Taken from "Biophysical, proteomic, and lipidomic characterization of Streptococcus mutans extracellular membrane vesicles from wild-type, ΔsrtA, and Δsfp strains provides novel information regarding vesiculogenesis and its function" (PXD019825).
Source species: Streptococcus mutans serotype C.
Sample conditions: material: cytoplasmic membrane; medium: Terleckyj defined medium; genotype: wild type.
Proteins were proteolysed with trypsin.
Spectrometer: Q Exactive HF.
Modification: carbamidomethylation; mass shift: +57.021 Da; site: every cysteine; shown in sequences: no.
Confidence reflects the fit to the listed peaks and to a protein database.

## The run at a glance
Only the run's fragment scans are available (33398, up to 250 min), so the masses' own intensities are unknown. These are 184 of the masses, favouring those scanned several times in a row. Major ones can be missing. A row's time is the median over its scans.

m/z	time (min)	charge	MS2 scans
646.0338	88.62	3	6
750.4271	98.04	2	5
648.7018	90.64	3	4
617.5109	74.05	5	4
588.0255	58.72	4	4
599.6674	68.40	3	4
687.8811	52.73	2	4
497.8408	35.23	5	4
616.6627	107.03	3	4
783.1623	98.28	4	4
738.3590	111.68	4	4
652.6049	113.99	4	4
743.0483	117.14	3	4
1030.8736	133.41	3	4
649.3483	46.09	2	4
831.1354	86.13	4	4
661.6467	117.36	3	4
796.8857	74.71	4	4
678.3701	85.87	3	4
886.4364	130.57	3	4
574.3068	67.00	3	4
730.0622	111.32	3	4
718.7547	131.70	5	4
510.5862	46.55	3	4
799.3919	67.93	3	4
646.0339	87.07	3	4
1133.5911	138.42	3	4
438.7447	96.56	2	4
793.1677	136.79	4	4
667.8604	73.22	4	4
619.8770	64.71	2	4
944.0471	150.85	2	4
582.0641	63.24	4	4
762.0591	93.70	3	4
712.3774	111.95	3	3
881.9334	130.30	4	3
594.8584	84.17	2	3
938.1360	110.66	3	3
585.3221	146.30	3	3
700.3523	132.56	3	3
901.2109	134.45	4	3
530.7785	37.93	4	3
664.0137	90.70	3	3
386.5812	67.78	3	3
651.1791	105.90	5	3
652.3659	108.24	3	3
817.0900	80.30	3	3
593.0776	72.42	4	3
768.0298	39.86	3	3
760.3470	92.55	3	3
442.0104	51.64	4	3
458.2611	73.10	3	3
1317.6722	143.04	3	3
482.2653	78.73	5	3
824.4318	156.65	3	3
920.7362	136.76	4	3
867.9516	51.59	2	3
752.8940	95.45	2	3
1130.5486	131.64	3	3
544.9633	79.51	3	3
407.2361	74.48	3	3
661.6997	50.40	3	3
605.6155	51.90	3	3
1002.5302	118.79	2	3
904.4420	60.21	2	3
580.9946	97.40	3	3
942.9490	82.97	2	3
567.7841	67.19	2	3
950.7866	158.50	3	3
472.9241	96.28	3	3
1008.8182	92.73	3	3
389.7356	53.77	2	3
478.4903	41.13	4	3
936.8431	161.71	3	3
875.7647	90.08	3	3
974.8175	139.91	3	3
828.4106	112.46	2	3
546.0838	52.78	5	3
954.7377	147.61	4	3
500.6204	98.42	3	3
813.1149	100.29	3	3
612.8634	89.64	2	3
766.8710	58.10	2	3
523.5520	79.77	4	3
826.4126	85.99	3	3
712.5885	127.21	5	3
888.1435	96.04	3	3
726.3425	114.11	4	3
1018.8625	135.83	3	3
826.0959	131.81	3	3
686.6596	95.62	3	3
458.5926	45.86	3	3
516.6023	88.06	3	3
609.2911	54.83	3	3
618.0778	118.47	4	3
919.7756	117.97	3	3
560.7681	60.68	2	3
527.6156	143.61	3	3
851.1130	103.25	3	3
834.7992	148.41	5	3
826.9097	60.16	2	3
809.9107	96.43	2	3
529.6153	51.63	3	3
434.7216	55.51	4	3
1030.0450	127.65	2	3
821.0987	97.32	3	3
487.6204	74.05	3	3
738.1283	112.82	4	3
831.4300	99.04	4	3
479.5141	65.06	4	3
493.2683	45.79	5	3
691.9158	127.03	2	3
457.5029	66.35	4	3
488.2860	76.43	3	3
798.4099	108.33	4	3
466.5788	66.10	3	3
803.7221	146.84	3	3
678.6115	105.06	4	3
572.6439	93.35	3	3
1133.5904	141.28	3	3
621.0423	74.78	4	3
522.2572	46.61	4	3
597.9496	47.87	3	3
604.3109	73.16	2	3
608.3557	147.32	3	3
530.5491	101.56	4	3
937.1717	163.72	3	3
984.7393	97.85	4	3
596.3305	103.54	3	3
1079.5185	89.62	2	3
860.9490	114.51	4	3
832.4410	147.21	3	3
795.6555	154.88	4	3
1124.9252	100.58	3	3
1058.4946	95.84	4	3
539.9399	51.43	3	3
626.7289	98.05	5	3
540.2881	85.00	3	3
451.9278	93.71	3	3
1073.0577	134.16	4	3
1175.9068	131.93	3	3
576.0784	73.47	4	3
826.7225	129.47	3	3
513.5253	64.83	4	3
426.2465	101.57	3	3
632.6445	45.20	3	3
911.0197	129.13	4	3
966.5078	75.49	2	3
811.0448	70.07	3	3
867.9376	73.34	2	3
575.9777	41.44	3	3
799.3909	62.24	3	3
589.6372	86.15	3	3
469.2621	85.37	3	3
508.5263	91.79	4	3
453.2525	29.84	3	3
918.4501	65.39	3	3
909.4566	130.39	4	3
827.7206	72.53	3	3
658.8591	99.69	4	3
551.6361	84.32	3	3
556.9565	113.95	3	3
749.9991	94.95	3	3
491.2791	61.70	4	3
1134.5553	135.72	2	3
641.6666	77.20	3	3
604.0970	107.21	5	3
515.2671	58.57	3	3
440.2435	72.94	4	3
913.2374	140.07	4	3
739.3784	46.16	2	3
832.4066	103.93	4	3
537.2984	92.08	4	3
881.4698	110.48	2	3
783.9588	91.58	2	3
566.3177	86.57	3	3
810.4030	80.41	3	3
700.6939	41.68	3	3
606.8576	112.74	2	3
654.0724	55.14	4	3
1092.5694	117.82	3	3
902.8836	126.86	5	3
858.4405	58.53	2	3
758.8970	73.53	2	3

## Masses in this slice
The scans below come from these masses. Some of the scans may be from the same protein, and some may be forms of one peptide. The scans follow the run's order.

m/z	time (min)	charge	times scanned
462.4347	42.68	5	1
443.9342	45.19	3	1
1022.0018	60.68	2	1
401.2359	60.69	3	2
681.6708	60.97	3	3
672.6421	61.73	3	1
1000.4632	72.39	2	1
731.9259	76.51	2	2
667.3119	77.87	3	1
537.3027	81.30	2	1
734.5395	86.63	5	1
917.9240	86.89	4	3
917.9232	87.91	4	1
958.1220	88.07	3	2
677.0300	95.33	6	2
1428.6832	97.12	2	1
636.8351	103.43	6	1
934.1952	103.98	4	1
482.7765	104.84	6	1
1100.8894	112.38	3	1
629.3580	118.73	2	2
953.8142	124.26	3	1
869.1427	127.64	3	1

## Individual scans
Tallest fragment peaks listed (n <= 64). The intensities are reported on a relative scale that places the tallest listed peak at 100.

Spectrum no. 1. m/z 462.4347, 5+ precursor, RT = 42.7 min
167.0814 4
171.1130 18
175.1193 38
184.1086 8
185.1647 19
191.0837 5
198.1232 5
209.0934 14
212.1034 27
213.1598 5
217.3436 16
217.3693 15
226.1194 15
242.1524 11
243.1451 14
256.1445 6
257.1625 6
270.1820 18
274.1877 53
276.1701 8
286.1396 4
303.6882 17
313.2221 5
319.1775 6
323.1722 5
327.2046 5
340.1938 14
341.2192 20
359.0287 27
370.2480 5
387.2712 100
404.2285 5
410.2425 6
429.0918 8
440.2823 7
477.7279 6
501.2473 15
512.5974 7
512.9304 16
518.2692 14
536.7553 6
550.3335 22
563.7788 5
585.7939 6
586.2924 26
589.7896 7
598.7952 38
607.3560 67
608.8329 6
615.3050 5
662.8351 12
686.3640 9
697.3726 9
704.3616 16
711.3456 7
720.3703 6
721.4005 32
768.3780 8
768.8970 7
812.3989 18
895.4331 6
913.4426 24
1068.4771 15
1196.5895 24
Peptide call: VGIAVDSMPNKPWTDEQRHK
Conf.: probable
Not ruled out: none
Source protein: DNA-directed RNA polymerase subunit beta' (rpoC, Q8DS47)
Explained peaks: 270.1820 b3+ | 286.1396 int AVD | 313.2221 a4+ | 341.2192 b4+ | 440.2823 b5+ | 512.5974 y12+++ | 589.7896 y9-H2O++ | 598.7952 y9++ | 662.8351 y10++ | 697.3726 y5+ | 711.3456 y11-NH3++ | 768.3780 y12++ | 812.3989 y6+ | 895.4331 y7-H2O+ | 913.4426 y7+ | 1196.5895 y9+

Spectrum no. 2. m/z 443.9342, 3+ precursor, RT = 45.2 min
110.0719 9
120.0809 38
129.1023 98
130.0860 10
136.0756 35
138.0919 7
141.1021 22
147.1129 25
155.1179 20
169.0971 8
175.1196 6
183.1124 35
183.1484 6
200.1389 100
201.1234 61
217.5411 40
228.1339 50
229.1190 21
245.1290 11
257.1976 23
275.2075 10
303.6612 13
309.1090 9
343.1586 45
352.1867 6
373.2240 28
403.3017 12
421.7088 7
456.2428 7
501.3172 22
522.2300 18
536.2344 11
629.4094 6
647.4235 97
Peptide call: NLDLNIPFKKK
Conf.: confident
Not ruled out: none
Source protein: DNA-directed RNA polymerase subunit beta' (rpoC, Q8DS47)
Explained peaks: 120.0809 F immonium | 129.1023 y1-H2O+ | 130.0860 y1-NH3+ | 147.1129 y1+ | 200.1389 a2+ | 201.1234 int LD-CO | 228.1339 b2+ | 229.1190 int LD | 245.1290 int PF | 257.1976 y2-H2O+ | 275.2075 y2+ | 343.1586 b3+ | 373.2240 int PFK | 403.3017 y3+ | 456.2428 b4+ | 501.3172 int PFKK | 647.4235 y5+

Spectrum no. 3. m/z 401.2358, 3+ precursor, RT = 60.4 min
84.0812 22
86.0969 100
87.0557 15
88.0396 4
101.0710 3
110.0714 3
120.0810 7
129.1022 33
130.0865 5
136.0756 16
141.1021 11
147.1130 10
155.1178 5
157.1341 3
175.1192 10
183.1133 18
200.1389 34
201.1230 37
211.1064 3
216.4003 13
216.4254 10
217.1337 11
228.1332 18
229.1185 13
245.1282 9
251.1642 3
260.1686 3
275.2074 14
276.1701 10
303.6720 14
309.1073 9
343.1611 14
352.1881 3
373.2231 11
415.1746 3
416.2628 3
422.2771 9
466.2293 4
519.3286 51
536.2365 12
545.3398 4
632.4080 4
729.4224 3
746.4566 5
Relative to scan 2, the neutral mass is about 128.10 Da lighter. The peaks in common include that scan's b2+, b3+, y1+ and y2+. Moved by the same mass: that scan's y5+ to 519.3286 (y4+ here).
Peptide call: NLDLNIPFKK
Conf.: confident
Not ruled out: none
Source protein: DNA-directed RNA polymerase subunit beta' (rpoC, Q8DS47)
Explained peaks: 84.0812 K-NH3 immonium | 86.0969 L/I immonium | 87.0557 a1+ | 88.0396 D immonium | 120.0810 F immonium | 129.1022 y1-H2O+ | 130.0865 y1-NH3+ | 147.1130 y1+ | 200.1389 a2+ | 201.1230 int LD-CO | 211.1064 b2-NH3+ | 217.1337 int PF-CO | 228.1332 b2+ | 229.1185 int LD | 245.1282 int PF | 260.1686 y4++ | 275.2074 y2+ | 276.1701 int FK | 343.1611 b3+ | 373.2231 int PFK | 422.2771 y3+ | 519.3286 y4+ | 632.4080 y5+ | 729.4224 y6-NH3+ | 746.4566 y6+

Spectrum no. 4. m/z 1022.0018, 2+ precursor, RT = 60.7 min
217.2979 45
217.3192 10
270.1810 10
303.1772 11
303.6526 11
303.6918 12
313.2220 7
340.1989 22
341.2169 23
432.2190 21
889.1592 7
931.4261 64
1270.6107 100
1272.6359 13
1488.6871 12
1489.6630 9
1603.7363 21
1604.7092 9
Against scan 1, the neutral mass is about 265.15 Da lighter. The peaks in common include scan 1's b3+ and b4+. Moved by the same mass: that scan's y5+ to 432.2190 (y3+ here), y9+ to 931.4261 (y7+ here).
Peptide call: VGIAVDSMPNKPWTDEQR
Conf.: probable
Not ruled out: none
Source protein: DNA-directed RNA polymerase subunit beta' (rpoC, Q8DS47)
Explained peaks: 270.1810 b3+ | 303.1772 y2+ | 313.2220 a4+ | 340.1989 int PNK | 341.2169 b4+ | 432.2190 y3+ | 931.4261 y7+ | 1270.6107 y10+ | 1488.6871 y12+

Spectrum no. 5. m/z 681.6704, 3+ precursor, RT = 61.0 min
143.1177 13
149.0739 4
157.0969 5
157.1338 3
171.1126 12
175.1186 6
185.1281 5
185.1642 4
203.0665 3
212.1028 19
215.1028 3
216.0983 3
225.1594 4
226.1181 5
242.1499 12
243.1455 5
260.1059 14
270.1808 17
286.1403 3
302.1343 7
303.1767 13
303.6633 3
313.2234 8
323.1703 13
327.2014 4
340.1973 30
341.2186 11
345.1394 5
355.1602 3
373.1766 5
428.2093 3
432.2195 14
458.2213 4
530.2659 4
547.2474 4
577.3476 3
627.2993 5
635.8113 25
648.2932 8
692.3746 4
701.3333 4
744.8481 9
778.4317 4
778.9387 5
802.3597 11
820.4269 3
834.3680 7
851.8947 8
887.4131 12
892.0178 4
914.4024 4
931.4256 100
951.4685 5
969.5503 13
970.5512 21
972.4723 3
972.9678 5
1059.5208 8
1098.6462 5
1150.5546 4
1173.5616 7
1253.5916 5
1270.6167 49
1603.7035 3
The same neutral mass as scan 4, in a different charge state and at about the same time. Shared peaks include scan 4's b3+, b4+, y2+, y3+, y7+ and y10+.
Peptide call: VGIAVDSMPNKPWTDEQR
Conf.: confident
Not ruled out: none
Source protein: DNA-directed RNA polymerase subunit beta' (rpoC, Q8DS47)
Explained peaks: 143.1177 int GI-CO | 157.0969 b2+ | 157.1338 int IA-CO | 171.1126 int GI | 175.1186 y1+ | 185.1281 int IA | 203.0665 int DS | 212.1028 int PN | 215.1028 int VD | 242.1499 int GIA | 243.1455 int NK | 270.1808 b3+ | 286.1403 int AVD | 302.1343 int VDS | 303.1767 y2+ | 313.2234 a4+ | 340.1973 int PNK | 341.2186 b4+ | 432.2195 y3+ | 530.2659 y8++ | 547.2474 y4+ | 627.2993 y10-NH3++ | 635.8113 y10++ | 648.2932 y5+ | 701.3333 y11++ | 744.8481 y12++ | 802.3597 y13++ | 834.3680 y6+ | 851.8947 y14++ | 887.4131 y15++ | 914.4024 y7-NH3+ | 931.4256 y7+ | 972.4723 y17++ | 972.9678 y17++ iso1 | 1059.5208 y8+ | 1173.5616 y9+ | 1253.5916 y10-NH3+ | 1270.6167 y10+ | 1603.7035 y13+

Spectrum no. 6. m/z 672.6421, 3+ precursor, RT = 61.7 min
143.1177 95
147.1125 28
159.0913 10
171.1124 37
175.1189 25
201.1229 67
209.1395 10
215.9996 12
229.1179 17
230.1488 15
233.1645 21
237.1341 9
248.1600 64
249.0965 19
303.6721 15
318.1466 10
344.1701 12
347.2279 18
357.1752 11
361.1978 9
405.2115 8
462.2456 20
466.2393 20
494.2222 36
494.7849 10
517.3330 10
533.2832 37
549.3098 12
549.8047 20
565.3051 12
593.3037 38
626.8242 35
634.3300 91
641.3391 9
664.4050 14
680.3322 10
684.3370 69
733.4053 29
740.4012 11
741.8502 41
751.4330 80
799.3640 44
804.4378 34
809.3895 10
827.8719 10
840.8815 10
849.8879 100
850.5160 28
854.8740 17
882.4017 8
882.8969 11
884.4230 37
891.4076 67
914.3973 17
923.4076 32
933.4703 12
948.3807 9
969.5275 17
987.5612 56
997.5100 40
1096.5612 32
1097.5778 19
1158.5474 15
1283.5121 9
Peptide call: GLM(ox)TDDDRYEAVTATWR
Conf.: confident
Not ruled out: none
Source protein: DNA-directed RNA polymerase subunit beta' (rpoC, Q8DS47)
Explained peaks: 143.1177 a2+ | 159.0913 W immonium | 171.1124 b2+ | 175.1189 y1+ | 201.1229 int VT | 318.1466 b3+ | 344.1701 y2-NH3+ | 361.1978 y2+ | 462.2456 y3+ | 533.2832 y4+ | 626.8242 y10++ | 634.3300 y5+ | 684.3370 y11++ | 733.4053 y6+ | 741.8502 y12++ | 799.3640 y13++ | 804.4378 y7+ | 840.8815 y14-H2O++ | 849.8879 y14++ | 891.4076 y15-CH4SO++ | 914.3973 y15-H2O++ | 923.4076 y15++ | 933.4703 y8+ | 1283.5121 b11+

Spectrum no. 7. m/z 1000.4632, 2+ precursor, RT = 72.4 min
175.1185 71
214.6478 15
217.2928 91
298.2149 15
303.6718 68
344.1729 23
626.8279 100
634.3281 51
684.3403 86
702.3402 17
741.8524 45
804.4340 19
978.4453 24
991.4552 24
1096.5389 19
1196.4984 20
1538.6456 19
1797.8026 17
Against scan 6, this peptide measures about 15.99 Da lighter. Recurring here: scan 6's y1+, y5+, y7+, y10++, y11++ and y12++.
Peptide call: GLMTDDDRYEAVTATWR
Conf.: probable
Not ruled out: none
Source protein: DNA-directed RNA polymerase subunit beta' (rpoC, Q8DS47)
Explained peaks: 175.1185 y1+ | 344.1729 y2-NH3+ | 626.8279 y10++ | 634.3281 y5+ | 684.3403 y11++ | 741.8524 y12++ | 804.4340 y7+ | 991.4552 prec-H2O++ | 1096.5389 y9+ | 1196.4984 b10+

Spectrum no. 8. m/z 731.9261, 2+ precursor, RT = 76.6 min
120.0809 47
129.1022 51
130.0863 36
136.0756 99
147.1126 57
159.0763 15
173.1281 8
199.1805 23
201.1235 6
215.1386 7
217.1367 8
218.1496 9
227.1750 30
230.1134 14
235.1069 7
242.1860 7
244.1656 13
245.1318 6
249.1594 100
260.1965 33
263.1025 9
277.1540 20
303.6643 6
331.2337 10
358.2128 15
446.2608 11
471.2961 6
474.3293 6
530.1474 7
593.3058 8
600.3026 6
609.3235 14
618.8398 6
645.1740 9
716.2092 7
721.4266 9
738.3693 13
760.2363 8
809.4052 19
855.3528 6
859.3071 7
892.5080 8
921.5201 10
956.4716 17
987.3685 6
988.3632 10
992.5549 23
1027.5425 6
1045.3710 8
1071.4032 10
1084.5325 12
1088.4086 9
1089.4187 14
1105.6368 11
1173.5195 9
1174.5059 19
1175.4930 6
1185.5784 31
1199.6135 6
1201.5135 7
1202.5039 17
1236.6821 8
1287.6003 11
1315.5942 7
Peptide call: LLMLAAEHILNPK
Conf.: confident
Not ruled out: none
Source protein: DNA-directed RNA polymerase subunit beta' (rpoC, Q8DS47)
Explained peaks: 129.1022 y1-H2O+ | 130.0863 y1-NH3+ | 147.1126 y1+ | 199.1805 a2+ | 227.1750 b2+ | 244.1656 y2+ | 358.2128 b3+ | 471.2961 b4+ | 618.8398 y11++ | 721.4266 y6+ | 921.5201 y8+ | 992.5549 b9+ | 1105.6368 b10+ | 1236.6821 y11+

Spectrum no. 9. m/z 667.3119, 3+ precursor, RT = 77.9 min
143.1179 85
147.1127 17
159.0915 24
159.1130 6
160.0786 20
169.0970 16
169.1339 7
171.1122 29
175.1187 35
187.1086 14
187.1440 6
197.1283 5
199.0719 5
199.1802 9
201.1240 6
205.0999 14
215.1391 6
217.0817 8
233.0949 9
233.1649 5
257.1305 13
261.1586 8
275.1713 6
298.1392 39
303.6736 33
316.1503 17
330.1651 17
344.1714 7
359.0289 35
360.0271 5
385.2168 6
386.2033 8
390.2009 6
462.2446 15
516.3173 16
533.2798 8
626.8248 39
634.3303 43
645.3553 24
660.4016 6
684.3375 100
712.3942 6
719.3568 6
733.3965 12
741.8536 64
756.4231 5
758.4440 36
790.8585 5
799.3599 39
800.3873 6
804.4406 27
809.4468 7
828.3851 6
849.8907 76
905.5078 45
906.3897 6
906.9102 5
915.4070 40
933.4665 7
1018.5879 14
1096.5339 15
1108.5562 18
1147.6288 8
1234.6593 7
The same neutral mass as scan 7, at another charge, but 5 min later. Shared peaks include scan 7's y1+, y5+, y7+, y9+, y10++, y11++ and y12++.
Peptide call: GLMTDDDRYEAVTATWR
Conf.: confident
Not ruled out: none
Source protein: DNA-directed RNA polymerase subunit beta' (rpoC, Q8DS47)
Explained peaks: 143.1179 a2+ | 159.0915 W immonium | 171.1122 b2+ | 175.1187 y1+ | 199.0719 int TD-H2O | 201.1240 int VT | 205.0999 int MT-CO | 217.0817 int TD | 233.0949 int MT | 344.1714 y2-NH3+ | 462.2446 y3+ | 533.2798 y4+ | 626.8248 y10++ | 634.3303 y5+ | 684.3375 y11++ | 733.3965 y6+ | 741.8536 y12++ | 790.8585 y13-NH3++ | 799.3599 y13++ | 804.4406 y7+ | 849.8907 y14++ | 906.3897 y15-H2O++ | 915.4070 y15++ | 933.4665 y8+ | 1096.5339 y9+

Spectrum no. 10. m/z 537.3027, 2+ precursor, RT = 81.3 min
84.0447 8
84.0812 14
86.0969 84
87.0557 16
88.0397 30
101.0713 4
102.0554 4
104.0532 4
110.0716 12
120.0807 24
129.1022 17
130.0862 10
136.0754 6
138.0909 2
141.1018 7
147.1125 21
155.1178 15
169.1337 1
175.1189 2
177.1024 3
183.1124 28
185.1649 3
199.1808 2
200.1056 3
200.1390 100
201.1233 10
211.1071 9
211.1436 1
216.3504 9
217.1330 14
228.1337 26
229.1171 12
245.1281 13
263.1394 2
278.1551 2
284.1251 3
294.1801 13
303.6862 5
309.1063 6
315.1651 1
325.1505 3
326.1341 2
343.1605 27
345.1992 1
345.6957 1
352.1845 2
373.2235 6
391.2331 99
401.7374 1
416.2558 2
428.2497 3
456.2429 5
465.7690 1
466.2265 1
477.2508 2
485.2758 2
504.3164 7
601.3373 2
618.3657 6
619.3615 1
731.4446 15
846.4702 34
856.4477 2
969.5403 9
Against scan 3, the neutral mass is about 128.09 Da lighter. Shared peaks include scan 3's b2+, b3+ and y1+. Moved by the same mass: scan 3's y3+ to 294.1801 (y2+ here), y4+ to 391.2331 (y3+ here), y5+ to 504.3164 (y4+ here), y6+ to 618.3657 (y5+ here).
Peptide call: NLDLNIPFK
Conf.: confident
Not ruled out: none
Source protein: DNA-directed RNA polymerase subunit beta' (rpoC, Q8DS47)
Explained peaks: 84.0812 K-NH3 immonium | 86.0969 L/I immonium | 87.0557 a1+ | 88.0397 D immonium | 120.0807 F immonium | 129.1022 y1-H2O+ | 130.0862 y1-NH3+ | 147.1125 y1+ | 200.1390 a2+ | 201.1233 int LD-CO | 211.1071 b2-NH3+ | 211.1436 int IP | 217.1330 int PF-CO | 228.1337 b2+ | 229.1171 int LD | 245.1281 int PF | 294.1801 y2+ | 315.1651 a3+ | 325.1505 b3-H2O+ | 326.1341 b3-NH3+ | 343.1605 b3+ | 373.2235 y3-H2O+ | 391.2331 y3+ | 428.2497 a4+ | 456.2429 b4+ | 504.3164 y4+ | 601.3373 y5-NH3+ | 618.3657 y5+ | 731.4446 y6+ | 846.4702 y7+

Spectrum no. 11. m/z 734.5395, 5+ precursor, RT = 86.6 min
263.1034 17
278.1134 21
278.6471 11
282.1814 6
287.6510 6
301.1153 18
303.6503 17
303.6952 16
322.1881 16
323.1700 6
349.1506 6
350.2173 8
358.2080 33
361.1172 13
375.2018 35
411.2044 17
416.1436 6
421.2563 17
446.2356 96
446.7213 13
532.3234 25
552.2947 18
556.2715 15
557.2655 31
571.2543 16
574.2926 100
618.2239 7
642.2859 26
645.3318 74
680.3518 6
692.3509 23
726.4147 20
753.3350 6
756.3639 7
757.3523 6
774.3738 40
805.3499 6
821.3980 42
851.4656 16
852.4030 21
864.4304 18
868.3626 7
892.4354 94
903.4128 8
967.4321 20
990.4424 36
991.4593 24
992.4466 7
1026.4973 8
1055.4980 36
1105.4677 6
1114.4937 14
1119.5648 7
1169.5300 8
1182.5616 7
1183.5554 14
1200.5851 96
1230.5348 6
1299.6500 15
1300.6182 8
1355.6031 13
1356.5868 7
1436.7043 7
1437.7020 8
Peptide call: LHPLACEAYNADFDGDQMAIHVPLSEEAQAEAR
Conf.: confident
Not ruled out: none
Source protein: DNA-directed RNA polymerase subunit beta' (rpoC, Q8DS47)
Explained peaks: 263.1034 int DF | 278.1134 int YN | 278.6471 y5-H2O++ | 282.1814 int PLA | 287.6510 y5++ | 301.1153 int NAD | 322.1881 int AIH | 323.1700 y6++ | 349.1506 int AYN | 350.2173 int IHV | 361.1172 int ACE | 375.2018 y3+ | 411.2044 b7++ | 416.1436 int DGDQ | 421.2563 int AIHV | 446.2356 y4+ | 446.7213 b8++ | 532.3234 b5+ | 557.2655 y5-NH3+ | 571.2543 int PLACE | 574.2926 y5+ | 645.3318 y6+ | 692.3509 b6+ | 756.3639 y7-H2O+ | 757.3523 y7-NH3+ | 774.3738 y7+ | 821.3980 b7+ | 892.4354 b8+ | 903.4128 y8+ | 990.4424 y9+ | 1026.4973 y19++ | 1055.4980 b9+ | 1169.5300 b10+ | 1182.5616 y11-H2O+ | 1183.5554 y11-NH3+ | 1200.5851 y11+ | 1299.6500 y12+ | 1355.6031 b12+ | 1436.7043 y13+ | 1437.7020 y13+ iso1

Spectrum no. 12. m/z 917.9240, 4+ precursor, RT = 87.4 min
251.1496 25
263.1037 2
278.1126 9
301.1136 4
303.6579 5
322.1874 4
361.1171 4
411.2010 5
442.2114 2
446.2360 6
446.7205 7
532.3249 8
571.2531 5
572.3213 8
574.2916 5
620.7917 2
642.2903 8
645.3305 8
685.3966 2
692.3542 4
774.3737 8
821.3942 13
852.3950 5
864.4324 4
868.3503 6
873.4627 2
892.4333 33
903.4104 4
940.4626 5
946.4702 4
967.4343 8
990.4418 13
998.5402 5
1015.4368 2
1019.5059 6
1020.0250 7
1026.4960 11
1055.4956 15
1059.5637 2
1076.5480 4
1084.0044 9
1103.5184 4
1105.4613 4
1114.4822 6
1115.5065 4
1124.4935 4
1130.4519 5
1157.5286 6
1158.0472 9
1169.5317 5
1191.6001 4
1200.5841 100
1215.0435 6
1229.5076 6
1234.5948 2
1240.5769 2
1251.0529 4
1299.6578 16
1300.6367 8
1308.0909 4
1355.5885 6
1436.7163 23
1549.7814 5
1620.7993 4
Same neutral mass as scan 11, at another charge. Shared peaks include scan 11's y6+, y7+, y8+, y9+, y11+, y12+, y13+ and y19++.
Peptide call: LHPLACEAYNADFDGDQMAIHVPLSEEAQAEAR
Conf.: confident
Not ruled out: none
Source protein: DNA-directed RNA polymerase subunit beta' (rpoC, Q8DS47)
Explained peaks: 251.1496 b2+ | 263.1037 int DF | 278.1126 int YN | 301.1136 int NAD | 322.1874 int AIH | 361.1171 int ACE | 411.2010 b7++ | 442.2114 int PLAC | 446.2360 y4+ | 446.7205 b8++ | 532.3249 b5+ | 571.2531 int PLACE | 574.2916 y5+ | 620.7917 b11++ | 642.2903 int PLACEA | 645.3305 y6+ | 692.3542 b6+ | 774.3737 y7+ | 821.3942 b7+ | 864.4324 a8+ | 892.4333 b8+ | 903.4104 y8+ | 940.4626 y17++ | 990.4418 y9+ | 1026.4960 y19++ | 1055.4956 b9+ | 1084.0044 y20++ | 1103.5184 y10+ | 1157.5286 y21++ | 1169.5317 b10+ | 1200.5841 y11+ | 1215.0435 y22++ | 1240.5769 b11+ | 1299.6578 y12+ | 1355.5885 b12+ | 1436.7163 y13+ | 1549.7814 y14+

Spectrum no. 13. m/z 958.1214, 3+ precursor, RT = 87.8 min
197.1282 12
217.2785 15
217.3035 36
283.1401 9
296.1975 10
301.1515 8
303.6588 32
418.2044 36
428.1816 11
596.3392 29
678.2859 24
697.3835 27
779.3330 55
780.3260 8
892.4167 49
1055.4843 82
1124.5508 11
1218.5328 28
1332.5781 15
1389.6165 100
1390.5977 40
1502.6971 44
Peptide call: DGKPVVTPSQDM(ox)VLGNYYLTMEGADR
Conf.: confident
Not ruled out: none
Source protein: DNA-directed RNA polymerase subunit beta' (rpoC, Q8DS47)
Explained peaks: 197.1282 int PV | 283.1401 b3-H2O+ | 296.1975 int PVV | 301.1515 b3+ | 418.2044 y4+ | 596.3392 b6+ | 678.2859 y6+ | 697.3835 b7+ | 779.3330 y7+ | 892.4167 y8+ | 1055.4843 y9+ | 1124.5508 b11+ | 1218.5328 y10+ | 1332.5781 y11+ | 1389.6165 y12+ | 1502.6971 y13+

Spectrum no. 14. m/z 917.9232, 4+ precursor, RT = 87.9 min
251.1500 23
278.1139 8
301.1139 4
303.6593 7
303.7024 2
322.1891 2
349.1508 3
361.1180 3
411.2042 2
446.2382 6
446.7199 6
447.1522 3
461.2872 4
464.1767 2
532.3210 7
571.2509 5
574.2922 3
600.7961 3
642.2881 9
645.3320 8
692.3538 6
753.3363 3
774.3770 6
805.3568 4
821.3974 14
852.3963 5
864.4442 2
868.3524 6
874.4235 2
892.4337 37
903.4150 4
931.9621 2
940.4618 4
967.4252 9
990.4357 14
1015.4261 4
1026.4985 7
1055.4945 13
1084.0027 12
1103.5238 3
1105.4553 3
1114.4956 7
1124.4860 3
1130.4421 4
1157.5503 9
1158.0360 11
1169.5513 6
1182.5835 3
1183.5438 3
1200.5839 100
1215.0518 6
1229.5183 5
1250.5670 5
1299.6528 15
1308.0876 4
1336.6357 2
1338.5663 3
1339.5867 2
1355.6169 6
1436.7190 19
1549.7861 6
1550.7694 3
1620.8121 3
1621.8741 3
The same neutral mass as scan 11, in a different charge state. Shared peaks include that scan's y6+, y7+, y8+, y9+, y11+, y12+, y13+ and y19++.
Peptide call: LHPLACEAYNADFDGDQMAIHVPLSEEAQAEAR
Conf.: confident
Not ruled out: none
Source protein: DNA-directed RNA polymerase subunit beta' (rpoC, Q8DS47)
Explained peaks: 251.1500 b2+ | 278.1139 int YN | 301.1139 int NAD | 322.1891 int AIH | 349.1508 int AYN | 361.1180 int ACE | 411.2042 b7++ | 446.2382 y4+ | 446.7199 b8++ | 461.2872 b4+ | 464.1767 int YNAD | 532.3210 b5+ | 571.2509 int PLACE | 574.2922 y5+ | 600.7961 y11++ | 642.2881 int PLACEA | 645.3320 y6+ | 692.3538 b6+ | 774.3770 y7+ | 821.3974 b7+ | 864.4442 a8+ | 874.4235 b8-H2O+ | 892.4337 b8+ | 903.4150 y8+ | 931.9621 y17-NH3++ | 940.4618 y17++ | 990.4357 y9+ | 1026.4985 y19++ | 1055.4945 b9+ | 1084.0027 y20++ | 1103.5238 y10+ | 1157.5503 y21++ | 1169.5513 b10+ | 1182.5835 y11-H2O+ | 1183.5438 y11-NH3+ | 1200.5839 y11+ | 1215.0518 y22++ | 1250.5670 y23++ | 1299.6528 y12+ | 1338.5663 b12-NH3+ | 1355.6169 b12+ | 1436.7190 y13+ | 1549.7861 y14+ | 1620.8121 y15+

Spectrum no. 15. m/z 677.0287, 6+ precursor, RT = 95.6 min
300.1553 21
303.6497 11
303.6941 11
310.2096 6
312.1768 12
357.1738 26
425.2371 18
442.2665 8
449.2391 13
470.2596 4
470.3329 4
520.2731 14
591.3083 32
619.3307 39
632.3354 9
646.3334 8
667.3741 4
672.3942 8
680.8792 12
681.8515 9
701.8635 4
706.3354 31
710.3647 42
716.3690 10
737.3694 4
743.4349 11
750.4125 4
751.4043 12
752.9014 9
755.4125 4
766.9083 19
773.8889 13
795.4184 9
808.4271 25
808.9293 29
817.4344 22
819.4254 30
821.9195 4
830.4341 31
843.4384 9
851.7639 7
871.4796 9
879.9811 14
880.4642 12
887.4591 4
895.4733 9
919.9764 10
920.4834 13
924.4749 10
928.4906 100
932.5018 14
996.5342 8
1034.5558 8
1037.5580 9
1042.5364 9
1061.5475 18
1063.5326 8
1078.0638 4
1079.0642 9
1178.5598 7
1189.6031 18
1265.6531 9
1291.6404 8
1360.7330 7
Peptide call: LKDLGYYHSTLAGLTVGIADIPVIDNKQEIIDAAHHR
Conf.: confident
Not ruled out: none
Source protein: DNA-directed RNA polymerase subunit beta' (rpoC, Q8DS47)
Explained peaks: 300.1553 int IAD | 310.2096 int IPV | 312.1768 y2+ | 357.1738 int GIAD | 425.2371 int DIPV | 449.2391 y3+ | 520.2731 y4+ | 591.3083 y5+ | 619.3307 y16+++ | 646.3334 b11++ | 667.3741 int PVIDNK | 681.8515 b12++ | 706.3354 y6+ | 710.3647 b13++ | 716.3690 y12++ | 766.9083 b14++ | 773.8889 y13++ | 808.4271 b15-H2O++ | 808.9293 b15-NH3++ | 817.4344 b15++ | 819.4254 y7+ | 821.9195 y14-NH3++ | 830.4341 y14++ | 895.4733 b17++ | 919.9764 y16-NH3++ | 920.4834 y16-NH3++ iso1 | 928.4906 y16++ | 932.5018 y8+ | 1042.5364 y18++ | 1061.5475 y9+ | 1078.0638 y19++ | 1189.6031 y10+

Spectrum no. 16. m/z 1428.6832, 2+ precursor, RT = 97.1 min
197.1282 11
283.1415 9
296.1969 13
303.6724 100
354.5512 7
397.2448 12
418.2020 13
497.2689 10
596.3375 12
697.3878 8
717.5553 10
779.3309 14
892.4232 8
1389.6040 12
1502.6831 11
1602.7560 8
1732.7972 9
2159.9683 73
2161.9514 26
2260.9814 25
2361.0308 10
Compared with scan 13, this peptide measures about 15.99 Da lighter. Recurring here: that scan's b6+, b7+, y4+, y7+, y8+, y12+ and y13+.
Peptide call: DGKPVVTPSQDMVLGNYYLTMEGADR
Conf.: probable
Not ruled out: none
Source protein: DNA-directed RNA polymerase subunit beta' (rpoC, Q8DS47)
Explained peaks: 197.1282 int PV | 283.1415 b3-H2O+ | 296.1969 int PVV | 397.2448 int PVVT | 418.2020 y4+ | 497.2689 b5+ | 596.3375 b6+ | 697.3878 b7+ | 779.3309 y7+ | 892.4232 y8+ | 1389.6040 y12+ | 1502.6831 y13+ | 1732.7972 y15+ | 2159.9683 y19+

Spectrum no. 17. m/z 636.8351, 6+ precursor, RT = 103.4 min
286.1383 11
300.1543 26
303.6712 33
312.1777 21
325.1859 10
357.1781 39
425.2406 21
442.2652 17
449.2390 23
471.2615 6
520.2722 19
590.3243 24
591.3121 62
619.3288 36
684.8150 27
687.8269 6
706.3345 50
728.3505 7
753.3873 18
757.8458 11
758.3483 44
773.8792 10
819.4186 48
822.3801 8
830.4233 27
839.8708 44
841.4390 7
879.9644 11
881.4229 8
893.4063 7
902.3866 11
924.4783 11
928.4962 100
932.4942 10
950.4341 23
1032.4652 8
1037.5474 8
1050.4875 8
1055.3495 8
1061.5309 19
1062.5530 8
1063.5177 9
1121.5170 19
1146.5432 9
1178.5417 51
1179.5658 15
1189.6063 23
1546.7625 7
Compared with scan 15, this peptide measures about 241.16 Da lighter. Shared peaks include that scan's y7+, y8+, y9+, y10+, y13++, y14++, y16++ and y16+++.
Peptide call: DLGYYHSTLAGLTVGIADIPVIDNKQEIIDAAHHR
Conf.: confident
Not ruled out: none
Source protein: DNA-directed RNA polymerase subunit beta' (rpoC, Q8DS47)
Explained peaks: 286.1383 b3+ | 300.1543 int IAD | 312.1777 y2+ | 357.1781 int GIAD | 425.2406 int DIPV | 449.2390 y3+ | 520.2722 y4+ | 591.3121 y5+ | 619.3288 y16+++ | 687.8269 b13-H2O++ | 706.3345 y6+ | 773.8792 y13++ | 819.4186 y7+ | 830.4233 y14++ | 879.9644 y15++ | 924.4783 b18++ | 928.4962 y16++ | 932.4942 y8+ | 1032.4652 b9-H2O+ | 1037.5474 b29+++ | 1050.4875 b9+ | 1061.5309 y9+ | 1121.5170 b10+ | 1178.5417 b11+ | 1189.6063 y10+ | 1546.7625 y13+

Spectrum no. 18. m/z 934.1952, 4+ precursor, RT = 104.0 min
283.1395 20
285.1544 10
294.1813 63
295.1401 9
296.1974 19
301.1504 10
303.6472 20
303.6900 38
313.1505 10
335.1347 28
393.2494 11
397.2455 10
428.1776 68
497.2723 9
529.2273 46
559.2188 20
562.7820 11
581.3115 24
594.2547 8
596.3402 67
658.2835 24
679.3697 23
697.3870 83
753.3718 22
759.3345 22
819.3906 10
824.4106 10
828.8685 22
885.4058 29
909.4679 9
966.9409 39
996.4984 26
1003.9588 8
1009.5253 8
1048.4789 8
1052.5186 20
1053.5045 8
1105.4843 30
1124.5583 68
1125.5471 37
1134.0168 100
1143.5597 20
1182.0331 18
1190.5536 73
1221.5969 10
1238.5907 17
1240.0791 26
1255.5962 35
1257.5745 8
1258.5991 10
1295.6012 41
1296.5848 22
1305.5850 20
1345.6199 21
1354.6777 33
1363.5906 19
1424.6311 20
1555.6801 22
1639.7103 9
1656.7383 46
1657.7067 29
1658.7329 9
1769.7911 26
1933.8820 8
Against scan 16, this peptide measures about 877.40 Da heavier. The peaks in common include scan 16's b5+, b6+ and b7+. Shifted by that mass: that scan's y4+ to 1295.6012 (y12+ here), y7+ to 1656.7383 (y15+ here), y8+ to 1769.7911 (y16+ here).
Peptide call: DGKPVVTPSQDMVLGNYYLTMEGADREGEGMVFK
Conf.: confident
Not ruled out: none
Source protein: DNA-directed RNA polymerase subunit beta' (rpoC, Q8DS47)
Explained peaks: 283.1395 b3-H2O+ | 285.1544 int LGN | 294.1813 y2+ | 295.1401 int PSQ-H2O | 296.1974 int PVV | 301.1504 b3+ | 313.1505 int PSQ | 335.1347 int GNY | 393.2494 y3+ | 397.2455 int PVVT | 428.1776 int PSQD | 497.2723 b5+ | 559.2188 int PSQDM | 562.7820 b11++ | 581.3115 y5+ | 596.3402 b6+ | 658.2835 int PSQDMV | 679.3697 b7-H2O+ | 697.3870 b7+ | 828.8685 y15++ | 885.4058 y16++ | 966.9409 y17++ | 1009.5253 b10+ | 1048.4789 y18++ | 1052.5186 y9+ | 1105.4843 y19++ | 1124.5583 b11+ | 1134.0168 y20++ | 1182.0331 y21-NH3++ | 1190.5536 y21++ | 1238.5907 y11+ | 1240.0791 y22++ | 1255.5962 b12+ | 1295.6012 y12+ | 1296.5848 y23-H2O++ | 1305.5850 y23++ | 1354.6777 b13+ | 1424.6311 y13+ | 1555.6801 y14+ | 1639.7103 y15-NH3+ | 1656.7383 y15+ | 1769.7911 y16+

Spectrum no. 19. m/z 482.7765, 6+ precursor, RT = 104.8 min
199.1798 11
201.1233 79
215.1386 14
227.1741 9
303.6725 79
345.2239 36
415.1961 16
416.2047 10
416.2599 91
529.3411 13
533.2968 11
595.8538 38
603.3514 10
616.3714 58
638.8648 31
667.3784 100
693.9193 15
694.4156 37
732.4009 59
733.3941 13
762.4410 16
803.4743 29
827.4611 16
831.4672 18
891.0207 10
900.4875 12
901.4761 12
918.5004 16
Peptide call: IWDILEEVIKEHPVLLNRAPTLHR
Conf.: possible
Not ruled out: none
Source protein: DNA-directed RNA polymerase subunit beta' (rpoC, Q8DS47), if the peptide is right
Explained peaks: 303.6725 y5-NH3++ | 415.1961 b3+ | 595.8538 y10++ | 693.9193 y12++ | 762.4410 y13++ | 891.0207 y15++

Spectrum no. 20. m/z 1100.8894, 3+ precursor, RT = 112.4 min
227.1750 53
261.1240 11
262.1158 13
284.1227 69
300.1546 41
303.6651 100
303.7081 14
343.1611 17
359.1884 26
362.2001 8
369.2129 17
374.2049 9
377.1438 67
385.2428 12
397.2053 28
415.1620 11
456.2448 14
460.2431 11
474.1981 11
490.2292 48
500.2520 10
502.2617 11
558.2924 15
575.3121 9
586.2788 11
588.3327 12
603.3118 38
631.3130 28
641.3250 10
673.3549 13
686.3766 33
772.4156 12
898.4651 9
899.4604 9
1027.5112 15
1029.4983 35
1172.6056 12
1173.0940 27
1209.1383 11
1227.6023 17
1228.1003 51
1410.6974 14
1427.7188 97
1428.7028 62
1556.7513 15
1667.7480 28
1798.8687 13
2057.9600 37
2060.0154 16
Peptide call: ILFNDIMPADLPYLQEPNNANLTDKTPDK
Conf.: probable
Not ruled out: none
Source protein: DNA-directed RNA polymerase subunit beta' (rpoC, Q8DS47)
Explained peaks: 227.1750 b2+ | 284.1227 int PAD | 300.1546 int ADL | 343.1611 int NDI | 359.1884 y3+ | 374.2049 int LPY | 377.1438 int FND | 397.2053 int PADL | 415.1620 int MPAD | 460.2431 y4+ | 474.1981 int NDIM | 490.2292 int LFND | 502.2617 int PYLQ | 586.2788 b5-NH3+ | 588.3327 y5+ | 603.3118 b5+ | 899.4604 y16++ | 1029.4983 y18++ | 1227.6023 y22++ | 1410.6974 y13-NH3+ | 1427.7188 y13+ | 1556.7513 y14+

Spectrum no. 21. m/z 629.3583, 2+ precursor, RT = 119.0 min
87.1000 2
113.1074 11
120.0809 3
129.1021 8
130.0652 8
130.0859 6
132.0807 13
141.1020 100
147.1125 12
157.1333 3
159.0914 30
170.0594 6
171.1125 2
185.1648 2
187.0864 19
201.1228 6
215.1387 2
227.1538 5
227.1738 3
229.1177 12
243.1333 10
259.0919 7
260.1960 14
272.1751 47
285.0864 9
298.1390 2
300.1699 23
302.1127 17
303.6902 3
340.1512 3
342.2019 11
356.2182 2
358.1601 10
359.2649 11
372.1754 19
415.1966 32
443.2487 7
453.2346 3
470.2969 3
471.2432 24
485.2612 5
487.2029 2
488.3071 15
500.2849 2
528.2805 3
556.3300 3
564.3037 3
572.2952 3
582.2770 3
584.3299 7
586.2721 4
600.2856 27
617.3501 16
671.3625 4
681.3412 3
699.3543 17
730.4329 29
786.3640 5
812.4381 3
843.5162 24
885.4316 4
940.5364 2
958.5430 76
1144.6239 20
Peptide call: IWDILEEVIK
Conf.: confident
Not ruled out: none
Source protein: DNA-directed RNA polymerase subunit beta' (rpoC, Q8DS47)
Explained peaks: 129.1021 y1-H2O+ | 130.0859 y1-NH3+ | 147.1125 y1+ | 159.0914 W immonium | 201.1228 int DI-CO | 215.1387 int LE-CO | 227.1738 int IL | 229.1177 int DI | 243.1333 int LE | 259.0919 int EE | 260.1960 y2+ | 272.1751 a2+ | 300.1699 b2+ | 302.1127 int WD | 340.1512 int EEV-H2O | 342.2019 int DIL | 356.2182 int ILE | 358.1601 int EEV | 359.2649 y3+ | 372.1754 int LEE | 415.1966 b3+ | 470.2969 y4-H2O+ | 471.2432 int DILE | 485.2612 int ILEE | 488.3071 y4+ | 500.2849 a4+ | 528.2805 b4+ | 564.3037 y9-NH3++ | 617.3501 y5+ | 730.4329 y6+ | 843.5162 y7+ | 940.5364 y8-H2O+ | 958.5430 y8+ | 1144.6239 y9+

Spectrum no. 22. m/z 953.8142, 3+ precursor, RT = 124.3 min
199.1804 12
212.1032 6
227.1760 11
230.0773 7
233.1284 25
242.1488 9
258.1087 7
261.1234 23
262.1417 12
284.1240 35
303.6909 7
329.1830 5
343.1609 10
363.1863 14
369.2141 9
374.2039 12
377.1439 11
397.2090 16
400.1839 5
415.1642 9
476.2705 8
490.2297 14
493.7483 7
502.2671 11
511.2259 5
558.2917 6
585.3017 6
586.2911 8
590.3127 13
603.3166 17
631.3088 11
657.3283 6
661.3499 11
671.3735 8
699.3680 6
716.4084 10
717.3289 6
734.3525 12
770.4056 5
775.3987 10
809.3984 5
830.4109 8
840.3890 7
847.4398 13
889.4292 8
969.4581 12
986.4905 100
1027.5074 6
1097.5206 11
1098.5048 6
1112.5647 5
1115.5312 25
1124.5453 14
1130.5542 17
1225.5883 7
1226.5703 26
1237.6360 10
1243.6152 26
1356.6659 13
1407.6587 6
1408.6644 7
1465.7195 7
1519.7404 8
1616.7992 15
Against scan 20, the neutral mass is about 441.23 Da lighter. Shared peaks include scan 20's b2+ and b5+. Moved by the same mass: that scan's y13+ to 986.4905 (y9+ here), y14+ to 1115.5312 (y10+ here).
Peptide call: ILFNDIMPADLPYLQEPNNANLTDK
Conf.: confident
Not ruled out: none
Source protein: DNA-directed RNA polymerase subunit beta' (rpoC, Q8DS47)
Explained peaks: 199.1804 a2+ | 212.1032 int PN | 227.1760 b2+ | 230.0773 int ND | 233.1284 int PY-CO | 242.1488 int LQ | 258.1087 int QE | 261.1234 int PY | 262.1417 y2+ | 284.1240 int PAD | 329.1830 int NLT | 343.1609 int NDI | 363.1863 y3+ | 374.2039 int LPY | 377.1439 int FND | 397.2090 int PADL | 415.1642 int MPAD | 476.2705 y4+ | 490.2297 int LFND | 493.7483 y9++ | 502.2671 int PYLQ | 511.2259 int PNNAN | 585.3017 b5-H2O+ | 586.2911 b5-NH3+ | 590.3127 y5+ | 603.3166 b5+ | 631.3088 int PYLQE | 657.3283 int PADLPY | 661.3499 y6+ | 699.3680 b6-NH3+ | 716.4084 b6+ | 775.3987 y7+ | 830.4109 b7-NH3+ | 847.4398 b7+ | 889.4292 y8+ | 969.4581 y9-NH3+ | 986.4905 y9+ | 1097.5206 y10-H2O+ | 1098.5048 y10-NH3+ | 1115.5312 y10+ | 1130.5542 b10+ | 1225.5883 y11-H2O+ | 1226.5703 y11-NH3+ | 1356.6659 y12+ | 1519.7404 y13+ | 1616.7992 y14+

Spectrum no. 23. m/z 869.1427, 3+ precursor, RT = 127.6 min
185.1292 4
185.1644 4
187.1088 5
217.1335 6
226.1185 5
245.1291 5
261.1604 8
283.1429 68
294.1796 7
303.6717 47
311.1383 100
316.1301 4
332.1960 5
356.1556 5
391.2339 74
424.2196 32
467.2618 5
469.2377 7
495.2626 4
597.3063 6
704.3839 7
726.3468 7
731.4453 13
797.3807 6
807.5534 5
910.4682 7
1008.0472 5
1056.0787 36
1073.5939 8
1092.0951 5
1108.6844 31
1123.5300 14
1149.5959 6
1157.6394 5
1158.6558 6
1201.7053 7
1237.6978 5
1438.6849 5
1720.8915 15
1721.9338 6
Compared with scan 10, the neutral mass is about 1531.82 Da heavier. Shared peaks include that scan's y2+, y3+ and y6+.
Peptide call: YFLAPGSNIQEAIKNLDLNIPFK
Conf.: probable
Not ruled out: none
Source protein: DNA-directed RNA polymerase subunit beta' (rpoC, Q8DS47)
Explained peaks: 185.1292 int LA | 217.1335 int PF-CO | 226.1185 int APG | 245.1291 int PF | 261.1604 int FL | 283.1429 a2+ | 294.1796 y2+ | 311.1383 b2+ | 332.1960 int FLA | 356.1556 int PGSN | 391.2339 y3+ | 424.2196 b3+ | 467.2618 a4+ | 469.2377 int PGSNI | 495.2626 b4+ | 731.4453 y6+ | 1056.0787 y19++ | 1073.5939 y9+ | 1201.7053 y10+

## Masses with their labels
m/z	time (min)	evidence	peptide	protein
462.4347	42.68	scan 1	VGIAVDSMPNKPWTDEQRHK	rpoC
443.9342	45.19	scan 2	NLDLNIPFKKK	rpoC
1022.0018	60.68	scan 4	VGIAVDSMPNKPWTDEQR	rpoC
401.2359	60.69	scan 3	NLDLNIPFKK	rpoC
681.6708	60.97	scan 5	VGIAVDSMPNKPWTDEQR	rpoC
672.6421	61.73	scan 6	GLM(ox)TDDDRYEAVTATWR	rpoC
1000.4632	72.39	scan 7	GLMTDDDRYEAVTATWR	rpoC
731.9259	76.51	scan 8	LLMLAAEHILNPK	rpoC
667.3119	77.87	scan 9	GLMTDDDRYEAVTATWR	rpoC
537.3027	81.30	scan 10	NLDLNIPFK	rpoC
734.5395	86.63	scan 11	LHPLACEAYNADFDGDQMAIHVPLSEEAQAEAR	rpoC
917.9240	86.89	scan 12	LHPLACEAYNADFDGDQMAIHVPLSEEAQAEAR	rpoC
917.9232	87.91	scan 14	LHPLACEAYNADFDGDQMAIHVPLSEEAQAEAR	rpoC
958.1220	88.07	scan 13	DGKPVVTPSQDM(ox)VLGNYYLTMEGADR	rpoC
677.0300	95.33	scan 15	LKDLGYYHSTLAGLTVGIADIPVIDNKQEIIDAAHHR	rpoC
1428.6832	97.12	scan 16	DGKPVVTPSQDMVLGNYYLTMEGADR	rpoC
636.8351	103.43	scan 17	DLGYYHSTLAGLTVGIADIPVIDNKQEIIDAAHHR	rpoC
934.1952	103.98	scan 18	DGKPVVTPSQDMVLGNYYLTMEGADREGEGMVFK	rpoC
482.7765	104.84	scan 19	IWDILEEVIKEHPVLLNRAPTLHR (uncertain)	rpoC, if the peptide is right
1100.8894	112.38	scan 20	ILFNDIMPADLPYLQEPNNANLTDKTPDK	rpoC
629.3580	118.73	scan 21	IWDILEEVIK	rpoC
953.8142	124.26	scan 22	ILFNDIMPADLPYLQEPNNANLTDK	rpoC
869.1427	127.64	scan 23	YFLAPGSNIQEAIKNLDLNIPFK	rpoC

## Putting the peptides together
- Scans 1, 2, 3, 4, 5, 6, 7, 8, 9, 10, 11, 12, 13, 14, 15, 16, 17, 18, 20, 21, 22 and 23: 16 peptides of DNA-directed RNA polymerase subunit beta' (rpoC, Q8DS47). These scans cover residues 398-407, 439-518, 538-557, 566-619, 644-680 and 691-707 of its 1209 residues. Scan 19 may belong here too.